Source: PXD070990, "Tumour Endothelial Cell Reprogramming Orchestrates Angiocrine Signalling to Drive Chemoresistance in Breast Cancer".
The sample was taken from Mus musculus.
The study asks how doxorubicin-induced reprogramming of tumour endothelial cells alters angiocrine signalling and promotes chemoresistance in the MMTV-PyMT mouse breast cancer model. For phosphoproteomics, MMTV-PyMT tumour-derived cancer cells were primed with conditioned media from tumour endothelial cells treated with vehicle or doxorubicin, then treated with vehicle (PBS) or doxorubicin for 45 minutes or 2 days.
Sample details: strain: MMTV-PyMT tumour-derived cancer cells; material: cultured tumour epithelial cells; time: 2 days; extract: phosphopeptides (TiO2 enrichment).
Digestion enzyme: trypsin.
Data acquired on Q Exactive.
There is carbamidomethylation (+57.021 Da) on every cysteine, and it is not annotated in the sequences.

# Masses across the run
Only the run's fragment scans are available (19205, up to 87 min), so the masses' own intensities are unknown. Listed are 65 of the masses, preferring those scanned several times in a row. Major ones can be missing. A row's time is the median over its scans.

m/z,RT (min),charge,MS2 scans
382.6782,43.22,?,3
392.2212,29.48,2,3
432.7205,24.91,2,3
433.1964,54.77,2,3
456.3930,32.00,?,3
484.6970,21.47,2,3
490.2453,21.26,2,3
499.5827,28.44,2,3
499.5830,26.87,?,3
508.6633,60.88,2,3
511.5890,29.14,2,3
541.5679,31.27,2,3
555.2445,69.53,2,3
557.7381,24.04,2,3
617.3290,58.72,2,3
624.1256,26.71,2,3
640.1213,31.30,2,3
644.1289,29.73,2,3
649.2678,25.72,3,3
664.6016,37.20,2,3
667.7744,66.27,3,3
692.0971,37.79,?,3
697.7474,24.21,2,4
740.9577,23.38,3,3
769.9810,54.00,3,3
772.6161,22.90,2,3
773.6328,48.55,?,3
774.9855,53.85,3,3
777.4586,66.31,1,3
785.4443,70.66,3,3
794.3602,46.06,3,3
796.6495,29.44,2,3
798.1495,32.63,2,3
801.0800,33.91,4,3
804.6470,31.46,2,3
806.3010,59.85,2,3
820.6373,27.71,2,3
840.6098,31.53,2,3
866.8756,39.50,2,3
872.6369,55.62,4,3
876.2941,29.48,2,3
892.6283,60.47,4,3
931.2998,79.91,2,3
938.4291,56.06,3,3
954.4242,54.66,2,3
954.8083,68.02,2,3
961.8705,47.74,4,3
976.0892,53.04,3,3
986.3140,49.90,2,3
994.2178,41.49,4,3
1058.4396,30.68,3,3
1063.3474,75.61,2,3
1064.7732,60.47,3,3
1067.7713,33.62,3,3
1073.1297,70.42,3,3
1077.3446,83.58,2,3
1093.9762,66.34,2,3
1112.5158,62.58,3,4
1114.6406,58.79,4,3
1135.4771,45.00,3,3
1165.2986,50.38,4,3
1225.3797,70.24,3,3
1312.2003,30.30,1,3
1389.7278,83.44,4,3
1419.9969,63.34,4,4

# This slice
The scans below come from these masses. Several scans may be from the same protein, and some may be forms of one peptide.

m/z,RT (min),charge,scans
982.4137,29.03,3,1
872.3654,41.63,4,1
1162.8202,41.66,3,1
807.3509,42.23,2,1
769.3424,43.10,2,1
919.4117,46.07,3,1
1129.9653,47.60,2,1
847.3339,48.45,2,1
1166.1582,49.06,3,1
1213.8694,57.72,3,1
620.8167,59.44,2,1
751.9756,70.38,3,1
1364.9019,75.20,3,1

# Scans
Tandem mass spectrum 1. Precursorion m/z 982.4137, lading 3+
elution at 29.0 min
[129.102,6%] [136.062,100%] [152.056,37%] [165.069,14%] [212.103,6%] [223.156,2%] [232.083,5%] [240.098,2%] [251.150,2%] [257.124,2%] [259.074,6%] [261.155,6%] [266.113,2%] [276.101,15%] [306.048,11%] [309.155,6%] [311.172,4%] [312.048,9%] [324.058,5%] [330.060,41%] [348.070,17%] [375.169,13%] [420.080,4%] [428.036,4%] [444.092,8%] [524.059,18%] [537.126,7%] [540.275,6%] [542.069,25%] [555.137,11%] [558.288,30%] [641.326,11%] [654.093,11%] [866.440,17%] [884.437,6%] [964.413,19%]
Candidate: M(ox)QVDQEEPHTEEQQQQPQT(ph)PAENK
How sure: highly likely
Source protein: Heat shock 70 kDa protein 4 (Hspa4, Q61316)
Ions assigned:
m/z 129.102: y1-H2O
m/z 212.103: b2-CH4SO
m/z 259.074: b2-NH3
m/z 261.155: y2
m/z 276.101: b2
m/z 311.172: b3-CH4SO
m/z 375.169: b3
m/z 540.275: y5-H2O
m/z 558.288: y5
m/z 641.326: y6-H3PO4
m/z 866.440: y8-H3PO4
m/z 964.413: y8

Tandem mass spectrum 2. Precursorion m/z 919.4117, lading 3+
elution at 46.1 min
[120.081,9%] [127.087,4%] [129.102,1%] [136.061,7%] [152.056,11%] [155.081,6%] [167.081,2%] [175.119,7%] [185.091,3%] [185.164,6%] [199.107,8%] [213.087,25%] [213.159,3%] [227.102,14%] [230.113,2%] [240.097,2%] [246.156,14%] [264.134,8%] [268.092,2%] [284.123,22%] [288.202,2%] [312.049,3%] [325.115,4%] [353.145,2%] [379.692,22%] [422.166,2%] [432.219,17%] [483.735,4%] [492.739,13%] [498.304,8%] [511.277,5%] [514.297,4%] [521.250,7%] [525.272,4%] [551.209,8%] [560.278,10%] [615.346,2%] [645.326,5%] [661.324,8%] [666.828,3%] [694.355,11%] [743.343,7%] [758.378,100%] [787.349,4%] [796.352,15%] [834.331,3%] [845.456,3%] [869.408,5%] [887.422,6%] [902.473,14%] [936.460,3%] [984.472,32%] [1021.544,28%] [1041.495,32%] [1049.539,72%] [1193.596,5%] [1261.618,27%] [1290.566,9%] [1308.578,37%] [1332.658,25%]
Candidate: IVERPYSGFPDASS(ph)EGPEPTQGEAR
How sure: about even
Other possibilities: IVERPYSGFPDAS(ph)SEGPEPTQGEAR [about even]
Positional isomers that this scan does not fully resolve.
Source protein: Caveolae-associated protein 1 (Cavin1, O54724)
Ions assigned (first sequence):
m/z 120.081: immonium F
m/z 127.087: int(GP-CO)
m/z 155.081: int(GP)
m/z 175.119: y1
m/z 185.091: int(PD-CO)
m/z 185.164: a2
m/z 199.107: int(PT)
m/z 213.087: int(PD)
m/z 213.159: b2
m/z 227.102: int(PE)
m/z 230.113: int(TQ)
m/z 246.156: y2
m/z 284.123: int(PDA)
m/z 379.692: y7(2+)
m/z 432.219: y4
m/z 483.735: y9-H2O(2+)
m/z 492.739: y9(2+)
m/z 498.304: b4
m/z 521.250: y10(2+)
m/z 525.272: b9(2+)
m/z 560.278: y5
m/z 661.324: y6
m/z 666.828: b12(2+)
m/z 758.378: y7
m/z 845.456: b7
m/z 869.408: y8-H2O
m/z 887.422: y8
m/z 902.473: b8
m/z 984.472: y9
m/z 1021.544: a9
m/z 1041.495: y10
m/z 1049.539: b9
m/z 1261.618: b11
m/z 1332.658: b12

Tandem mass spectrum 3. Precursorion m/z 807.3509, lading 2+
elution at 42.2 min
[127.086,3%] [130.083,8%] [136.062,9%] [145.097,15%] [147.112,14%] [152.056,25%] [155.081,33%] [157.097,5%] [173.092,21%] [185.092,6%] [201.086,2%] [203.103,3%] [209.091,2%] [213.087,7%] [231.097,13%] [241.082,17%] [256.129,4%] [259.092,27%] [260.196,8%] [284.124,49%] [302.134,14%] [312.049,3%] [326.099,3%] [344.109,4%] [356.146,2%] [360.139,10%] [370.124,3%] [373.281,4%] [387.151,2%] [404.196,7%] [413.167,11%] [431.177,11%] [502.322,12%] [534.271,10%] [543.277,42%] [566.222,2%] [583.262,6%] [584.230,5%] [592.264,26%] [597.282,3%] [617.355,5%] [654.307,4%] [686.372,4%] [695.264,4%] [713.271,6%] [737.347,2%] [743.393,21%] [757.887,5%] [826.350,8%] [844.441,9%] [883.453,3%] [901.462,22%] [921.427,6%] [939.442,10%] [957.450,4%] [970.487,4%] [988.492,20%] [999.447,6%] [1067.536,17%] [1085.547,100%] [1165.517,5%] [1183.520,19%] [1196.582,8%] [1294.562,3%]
Candidate: ATEEPSGTGS(ph)DELIK
How sure: highly likely
Source protein: Caveolae-associated protein 1 (Cavin1, O54724)
Ions assigned:
m/z 145.097: a2
m/z 147.112: y1
m/z 155.081: b2-H2O
m/z 157.097: int(PS-CO)
m/z 173.092: b2
m/z 185.092: int(PS)
m/z 203.103: int(TE-CO)
m/z 213.087: int(TE-H2O)
m/z 231.097: int(TE)
m/z 241.082: int(EE-H2O)
m/z 259.092: int(EE)
m/z 260.196: y2
m/z 284.124: b3-H2O
m/z 302.134: b3
m/z 356.146: int(EEP)
m/z 360.139: int(TEE)
m/z 373.281: y3
m/z 413.167: b4-H2O
m/z 431.177: b4
m/z 502.322: y4
m/z 543.277: y11-H3PO4(2+)
m/z 583.262: y11-H2O(2+)
m/z 592.264: y11(2+)
m/z 617.355: y5
m/z 686.372: y6-H3PO4
m/z 743.393: y7-H3PO4
m/z 844.441: y8-H3PO4
m/z 901.462: y9-H3PO4
m/z 988.492: y10-H3PO4
m/z 999.447: y9
m/z 1085.547: y11-H3PO4
m/z 1165.517: y11-H2O
m/z 1183.520: y11
m/z 1294.562: y12-H2O

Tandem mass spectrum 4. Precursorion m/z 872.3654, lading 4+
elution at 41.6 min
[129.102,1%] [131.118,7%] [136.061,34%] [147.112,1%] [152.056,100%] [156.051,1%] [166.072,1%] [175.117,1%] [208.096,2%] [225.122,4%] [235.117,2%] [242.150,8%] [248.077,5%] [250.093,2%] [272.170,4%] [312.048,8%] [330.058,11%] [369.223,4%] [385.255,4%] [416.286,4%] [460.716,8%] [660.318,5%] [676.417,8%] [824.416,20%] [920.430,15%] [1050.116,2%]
Candidate: LQGPQGDSHQACSQEPHS(ph)PSSAEAPYCDLPR
How sure: less likely
Other possibilities: LQGPQGDSHQACSQEPHSPSS(ph)AEAPYCDLPR [less likely]; LQGPQGDSHQACSQEPHSPS(ph)SAEAPYCDLPR [less likely]; LQGPQGDSHQACS(ph)QEPHSPSSAEAPYCDLPR [less likely]
Positional isomers that this scan does not fully resolve.
Source protein: TRIO and F-actin-binding protein (Triobp, Q99KW3), if the peptide is right
Ions assigned (first sequence):
m/z 175.117: y1
m/z 225.122: b2-NH3
m/z 242.150: b2
m/z 272.170: y2
m/z 385.255: y3
m/z 460.716: b9(2+)
m/z 660.318: y5
m/z 920.430: b9

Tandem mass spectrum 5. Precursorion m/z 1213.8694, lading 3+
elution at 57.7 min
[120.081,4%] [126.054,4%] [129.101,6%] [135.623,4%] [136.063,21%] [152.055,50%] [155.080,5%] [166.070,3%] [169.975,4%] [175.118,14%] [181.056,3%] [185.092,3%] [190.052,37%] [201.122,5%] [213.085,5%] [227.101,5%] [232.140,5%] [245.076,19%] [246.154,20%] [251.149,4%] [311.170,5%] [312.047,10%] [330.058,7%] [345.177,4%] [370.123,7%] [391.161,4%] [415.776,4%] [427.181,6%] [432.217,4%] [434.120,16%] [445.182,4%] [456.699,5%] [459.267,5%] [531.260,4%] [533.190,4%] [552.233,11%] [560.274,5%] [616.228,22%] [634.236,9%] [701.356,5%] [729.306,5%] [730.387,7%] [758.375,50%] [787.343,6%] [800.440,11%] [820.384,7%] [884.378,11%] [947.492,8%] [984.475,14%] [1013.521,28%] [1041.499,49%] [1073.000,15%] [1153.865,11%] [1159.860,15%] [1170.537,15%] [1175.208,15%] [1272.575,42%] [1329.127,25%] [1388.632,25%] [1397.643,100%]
Candidate: (ac)-M(ox)EDVTLHIVERPYSGFPDASS(ph)EGPEPTQGEAR
How sure: about even
Other possibilities: (ac)-M(ox)EDVTLHIVERPYSGFPDAS(ph)SEGPEPTQGEAR [about even]
Positional isomers that this scan does not fully resolve.
Source protein: Caveolae-associated protein 1 (Cavin1, O54724)
Ions assigned (first sequence):
m/z 120.081: immonium F
m/z 155.080: int(GP)
m/z 175.118: y1
m/z 185.092: int(PD-CO)
m/z 190.052: b1
m/z 201.122: int(VT)
m/z 213.085: int(PD)
m/z 227.101: int(PE)
m/z 245.076: int(ED)
m/z 246.154: y2
m/z 251.149: int(LH)
m/z 370.123: b3-CH4SO
m/z 432.217: y4
m/z 434.120: b3
m/z 533.190: b4
m/z 560.274: y5
m/z 616.228: b5-H2O
m/z 634.236: b5
m/z 729.306: b6-H2O
m/z 758.375: y7
m/z 820.384: b7-CH4SO
m/z 884.378: b7
m/z 984.475: y9
m/z 1041.499: y10
m/z 1073.000: b18(2+)
m/z 1170.537: y11

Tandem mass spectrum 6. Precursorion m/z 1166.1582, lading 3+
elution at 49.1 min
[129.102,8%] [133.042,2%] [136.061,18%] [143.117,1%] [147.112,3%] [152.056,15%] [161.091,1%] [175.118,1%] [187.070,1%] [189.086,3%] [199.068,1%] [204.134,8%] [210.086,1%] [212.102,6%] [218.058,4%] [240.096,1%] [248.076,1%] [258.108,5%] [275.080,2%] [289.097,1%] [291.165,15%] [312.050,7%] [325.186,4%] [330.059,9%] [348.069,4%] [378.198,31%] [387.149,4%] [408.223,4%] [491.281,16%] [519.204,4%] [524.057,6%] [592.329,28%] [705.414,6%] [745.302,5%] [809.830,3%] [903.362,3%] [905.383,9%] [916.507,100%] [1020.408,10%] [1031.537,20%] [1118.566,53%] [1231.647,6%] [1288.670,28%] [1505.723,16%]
Candidate: STSENKEEDM(ox)LS(ph)GTEADAGCGLSDPNLTLSSGK
How sure: more likely than not
Other possibilities: STSENKEEDM(ox)LSGT(ph)EADAGCGLSDPNLTLSSGK [less likely]
Positional isomers that this scan does not fully resolve.
Source protein: Leucine-rich repeat-containing protein 47 (Lrrc47, Q505F5)
Ions assigned (first sequence):
m/z 129.102: y1-H2O
m/z 133.042: immonium C(cam)
m/z 147.112: y1
m/z 161.091: a2
m/z 187.070: int(AD)
m/z 189.086: b2
m/z 204.134: y2
m/z 212.102: int(PN)
m/z 218.058: int(GC)
m/z 258.108: b3-H2O
m/z 275.080: int(GCG)
m/z 289.097: int(AGC)
m/z 291.165: y3
m/z 325.186: int(PNL)
m/z 378.198: y4
m/z 387.149: b4-H2O
m/z 491.281: y5
m/z 519.204: b5
m/z 592.329: y6
m/z 705.414: y7
m/z 905.383: b8
m/z 916.507: y9
m/z 1020.408: b9
m/z 1031.537: y10
m/z 1118.566: y11
m/z 1231.647: y12
m/z 1288.670: y13
m/z 1505.723: y15

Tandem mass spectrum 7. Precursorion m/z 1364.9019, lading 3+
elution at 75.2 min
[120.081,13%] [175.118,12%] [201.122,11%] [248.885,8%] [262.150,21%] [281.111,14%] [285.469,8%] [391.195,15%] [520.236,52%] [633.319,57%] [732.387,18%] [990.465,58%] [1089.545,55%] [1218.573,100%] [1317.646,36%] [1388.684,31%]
Candidate: EGDELGEGERPEDDTAAIELS(ph)S(ph)DEAVEVEEVIEESR
How sure: about even
Other possibilities: EGDELGEGERPEDDT(ph)AAIELS(ph)SDEAVEVEEVIEESR [less likely]; EGDELGEGERPEDDT(ph)AAIELSS(ph)DEAVEVEEVIEESR [less likely]
Positional isomers that this scan does not fully resolve.
Source protein: Caveolae-associated protein 1 (Cavin1, O54724)
Ions assigned (first sequence):
m/z 175.118: y1
m/z 262.150: y2
m/z 391.195: y3
m/z 520.236: y4
m/z 633.319: y5
m/z 732.387: y6
m/z 990.465: y8
m/z 1089.545: y9
m/z 1218.573: y10
m/z 1317.646: y11
m/z 1388.684: y12

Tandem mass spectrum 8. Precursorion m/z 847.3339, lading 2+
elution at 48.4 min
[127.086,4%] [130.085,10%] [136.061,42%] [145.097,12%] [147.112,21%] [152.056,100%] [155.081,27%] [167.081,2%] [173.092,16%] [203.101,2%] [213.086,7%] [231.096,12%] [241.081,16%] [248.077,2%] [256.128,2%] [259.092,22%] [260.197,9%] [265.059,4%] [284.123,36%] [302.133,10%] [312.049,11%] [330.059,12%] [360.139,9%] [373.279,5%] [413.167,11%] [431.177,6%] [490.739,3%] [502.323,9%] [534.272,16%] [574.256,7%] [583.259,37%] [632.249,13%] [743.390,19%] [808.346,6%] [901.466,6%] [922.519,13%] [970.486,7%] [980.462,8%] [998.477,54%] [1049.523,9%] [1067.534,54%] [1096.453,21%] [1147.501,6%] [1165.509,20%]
Compared with scan 3, this peptide measures about 79.97 Da heavier. Shared peaks include scan 3's b2, b3, b4, y1, y2, y3 and y4. Shifted by that mass, divided by the ion's charge: scan 3's y11(2+) to 632.249.
Candidate: ATEEPS(ph)GTGS(ph)DELIK
How sure: highly likely
Source protein: Caveolae-associated protein 1 (Cavin1, O54724)
Ions assigned:
m/z 130.085: y1-NH3
m/z 145.097: a2
m/z 147.112: y1
m/z 155.081: b2-H2O
m/z 173.092: b2
m/z 260.197: y2
m/z 284.123: b3-H2O
m/z 302.133: b3
m/z 360.139: int(TEE)
m/z 373.279: y3
m/z 413.167: b4-H2O
m/z 431.177: b4
m/z 502.323: y4
m/z 583.259: y11-H3PO4(2+)
m/z 632.249: y11(2+)
m/z 743.390: y7-H3PO4
m/z 901.466: y9-H3PO4
m/z 1165.509: y11-H3PO4

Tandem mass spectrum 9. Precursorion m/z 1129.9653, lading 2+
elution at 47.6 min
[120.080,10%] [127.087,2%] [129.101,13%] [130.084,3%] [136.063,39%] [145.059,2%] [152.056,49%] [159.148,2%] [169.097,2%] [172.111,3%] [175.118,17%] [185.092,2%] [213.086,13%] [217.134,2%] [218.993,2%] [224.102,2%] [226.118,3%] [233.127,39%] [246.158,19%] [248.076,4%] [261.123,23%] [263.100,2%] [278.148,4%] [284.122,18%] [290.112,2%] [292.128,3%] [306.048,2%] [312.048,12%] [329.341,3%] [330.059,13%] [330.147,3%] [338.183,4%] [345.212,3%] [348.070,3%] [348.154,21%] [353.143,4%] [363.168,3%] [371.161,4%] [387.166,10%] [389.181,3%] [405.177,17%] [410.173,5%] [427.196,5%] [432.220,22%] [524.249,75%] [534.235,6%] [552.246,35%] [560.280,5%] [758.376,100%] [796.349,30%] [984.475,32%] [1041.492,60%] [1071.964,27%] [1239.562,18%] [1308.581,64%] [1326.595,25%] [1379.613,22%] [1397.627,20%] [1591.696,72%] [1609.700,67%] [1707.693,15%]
Candidate: PYSGFPDASS(ph)EGPEPTQGEAR
How sure: highly likely
Other possibilities: PYSGFPDAS(ph)SEGPEPTQGEAR [less likely]
Positional isomers that this scan does not fully resolve.
Source protein: Caveolae-associated protein 1 (Cavin1, O54724)
Ions assigned (first sequence):
m/z 120.080: immonium F
m/z 145.059: int(SG)
m/z 175.118: y1
m/z 185.092: int(PD-CO)
m/z 213.086: int(PD)
m/z 233.127: a2
m/z 246.158: y2
m/z 261.123: b2
m/z 284.122: int(PDA)
m/z 292.128: int(SGF)
m/z 330.147: b3-H2O
m/z 348.154: b3
m/z 387.166: b4-H2O
m/z 389.181: int(SGFP)
m/z 405.177: b4
m/z 432.220: y4
m/z 524.249: a5
m/z 534.235: b5-H2O
m/z 552.246: b5
m/z 560.280: y5
m/z 758.376: y7
m/z 984.475: y9
m/z 1041.492: y10
m/z 1239.562: y12-H3PO4
m/z 1326.595: y13-H3PO4
m/z 1397.627: y14-H3PO4
m/z 1609.700: y16-H3PO4
m/z 1707.693: y16

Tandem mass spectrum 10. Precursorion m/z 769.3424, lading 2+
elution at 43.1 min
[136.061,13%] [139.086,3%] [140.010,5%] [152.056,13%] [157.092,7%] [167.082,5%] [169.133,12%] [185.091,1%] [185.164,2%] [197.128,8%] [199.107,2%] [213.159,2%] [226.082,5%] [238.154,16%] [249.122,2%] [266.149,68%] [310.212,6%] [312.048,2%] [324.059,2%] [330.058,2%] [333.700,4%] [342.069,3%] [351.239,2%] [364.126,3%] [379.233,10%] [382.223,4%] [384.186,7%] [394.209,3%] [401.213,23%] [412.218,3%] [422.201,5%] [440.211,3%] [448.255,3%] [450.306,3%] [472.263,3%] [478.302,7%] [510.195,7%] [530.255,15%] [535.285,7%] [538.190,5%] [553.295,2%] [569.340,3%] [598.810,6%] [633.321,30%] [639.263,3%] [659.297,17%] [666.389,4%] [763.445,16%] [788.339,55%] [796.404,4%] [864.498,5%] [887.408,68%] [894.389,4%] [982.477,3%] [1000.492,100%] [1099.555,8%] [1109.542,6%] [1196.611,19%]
Candidate: SSS(ph)PVLVEEEPER
How sure: highly likely
Other possibilities: S(ph)SSPVLVEEEPER [less likely]
Positional isomers that this scan does not fully resolve.
Source protein: Phosphatase and actin regulator 4 (Phactr4, Q501J7)
Ions assigned (first sequence):
m/z 169.133: int(PV-CO)
m/z 185.164: int(VL-CO)
m/z 197.128: int(PV)
m/z 213.159: int(VL)
m/z 310.212: int(PVL)
m/z 324.059: b3-H2O
m/z 342.069: b3
m/z 364.126: int(S(ph)PV)
m/z 384.186: y3-NH3
m/z 401.213: y3
m/z 440.211: b5-H3PO4
m/z 510.195: a5
m/z 530.255: y4
m/z 538.190: b5
m/z 553.295: b6-H3PO4
m/z 598.810: y10(2+)
m/z 633.321: y11-H3PO4(2+)
m/z 659.297: y5
m/z 788.339: y6
m/z 887.408: y7
m/z 982.477: y8-H2O
m/z 1000.492: y8
m/z 1099.555: y9
m/z 1196.611: y10

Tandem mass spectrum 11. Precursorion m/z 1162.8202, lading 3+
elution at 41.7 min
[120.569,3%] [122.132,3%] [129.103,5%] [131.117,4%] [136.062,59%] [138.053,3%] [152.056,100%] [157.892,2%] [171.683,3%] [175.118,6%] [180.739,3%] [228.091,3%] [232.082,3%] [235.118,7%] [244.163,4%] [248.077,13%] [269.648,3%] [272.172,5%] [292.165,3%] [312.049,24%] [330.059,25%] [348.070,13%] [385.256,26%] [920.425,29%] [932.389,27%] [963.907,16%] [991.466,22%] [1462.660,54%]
Candidate: LQGPQGDSHQACSQEPHS(ph)PSSAEAPYCDLPR
How sure: about even
Source protein: TRIO and F-actin-binding protein (Triobp, Q99KW3), if the peptide is right
Ions assigned:
m/z 175.118: y1
m/z 272.172: y2
m/z 385.256: y3
m/z 920.425: b9
m/z 932.389: y16(2+)
m/z 963.907: b18-H3PO4(2+)
m/z 991.466: y8
m/z 1462.660: y13

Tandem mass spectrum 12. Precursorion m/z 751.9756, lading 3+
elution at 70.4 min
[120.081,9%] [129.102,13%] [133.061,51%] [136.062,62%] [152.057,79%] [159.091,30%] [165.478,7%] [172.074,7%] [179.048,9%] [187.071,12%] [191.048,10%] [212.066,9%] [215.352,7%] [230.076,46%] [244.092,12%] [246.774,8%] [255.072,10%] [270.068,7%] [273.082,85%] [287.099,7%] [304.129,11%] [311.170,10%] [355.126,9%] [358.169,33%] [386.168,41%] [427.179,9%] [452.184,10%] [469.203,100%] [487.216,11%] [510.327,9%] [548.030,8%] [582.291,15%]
Candidate: unidentified

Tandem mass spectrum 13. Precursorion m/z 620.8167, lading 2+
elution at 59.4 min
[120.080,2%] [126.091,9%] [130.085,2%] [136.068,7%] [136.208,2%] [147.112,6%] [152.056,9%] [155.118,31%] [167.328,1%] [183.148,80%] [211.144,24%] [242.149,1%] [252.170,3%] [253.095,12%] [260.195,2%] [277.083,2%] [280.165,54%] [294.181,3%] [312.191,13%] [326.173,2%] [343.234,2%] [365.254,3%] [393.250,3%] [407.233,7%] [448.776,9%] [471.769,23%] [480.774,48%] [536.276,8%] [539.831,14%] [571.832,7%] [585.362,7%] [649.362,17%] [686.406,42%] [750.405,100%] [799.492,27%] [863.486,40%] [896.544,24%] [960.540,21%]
Candidate: S(ph)LPITIEM(ox)LK
How sure: almost certain
Source protein: Phosphatase and actin regulator 4 (Phactr4, Q501J7)
Ions assigned:
m/z 130.085: y1-NH3
m/z 147.112: y1
m/z 183.148: int(LP-CO)
m/z 211.144: int(LP)
m/z 253.095: a2
m/z 260.195: y2
m/z 277.083: int(EM(ox))
m/z 280.165: b3-H3PO4
m/z 294.181: int(PIT-H2O)
m/z 312.191: int(PIT)
m/z 343.234: y3-CH4SO
m/z 393.250: b4-H3PO4
m/z 407.233: y3
m/z 448.776: y8-CH4SO(2+)
m/z 471.769: y8-H2O(2+)
m/z 480.774: y8(2+)
m/z 536.276: y4
m/z 571.832: prec-H3PO4(2+)
m/z 585.362: y5-CH4SO
m/z 649.362: y5
m/z 686.406: y6-CH4SO
m/z 750.405: y6
m/z 799.492: y7-CH4SO
m/z 863.486: y7
m/z 896.544: y8-CH4SO
m/z 960.540: y8

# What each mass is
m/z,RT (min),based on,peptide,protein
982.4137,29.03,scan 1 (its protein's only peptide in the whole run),M(ox)QVDQEEPHTEEQQQQPQT(ph)PAENK,Hspa4 (rests on one peptide)
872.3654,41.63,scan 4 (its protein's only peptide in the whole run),LQGPQGDSHQACSQEPHS(ph)PSSAEAPYCDLPR (only a guess),"Triobp, if the peptide is right (rests on one peptide)"
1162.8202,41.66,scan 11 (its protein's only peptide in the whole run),LQGPQGDSHQACSQEPHS(ph)PSSAEAPYCDLPR (uncertain),"Triobp, if the peptide is right (rests on one peptide)"
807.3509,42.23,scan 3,ATEEPSGTGS(ph)DELIK,Cavin1
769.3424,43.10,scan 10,SSS(ph)PVLVEEEPER (site uncertain),Phactr4
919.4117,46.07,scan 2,IVERPYSGFPDASS(ph)EGPEPTQGEAR (site uncertain),Cavin1
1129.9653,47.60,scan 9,PYSGFPDASS(ph)EGPEPTQGEAR (site uncertain),Cavin1
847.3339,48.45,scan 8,ATEEPS(ph)GTGS(ph)DELIK,Cavin1
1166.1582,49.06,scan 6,STSENKEEDM(ox)LS(ph)GTEADAGCGLSDPNLTLSSGK (site uncertain),Lrrc47
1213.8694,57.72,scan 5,(ac)-M(ox)EDVTLHIVERPYSGFPDASS(ph)EGPEPTQGEAR (site uncertain),Cavin1
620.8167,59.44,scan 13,S(ph)LPITIEM(ox)LK,Phactr4
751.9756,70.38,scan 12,unknown,-
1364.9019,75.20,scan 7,EGDELGEGERPEDDTAAIELS(ph)S(ph)DEAVEVEEVIEESR (site uncertain),Cavin1

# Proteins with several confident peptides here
- Scans 2, 3, 5, 7, 8 and 9: 5 peptides of Caveolae-associated protein 1 (Cavin1, O54724). These scans cover residues 1-47 and 184-219 of its 392 residues.
- Scans 10 and 13: 2 peptides of Phosphatase and actin regulator 4 (Phactr4, Q501J7). These scans cover residues 116-128 and 457-466 of its 694 residues.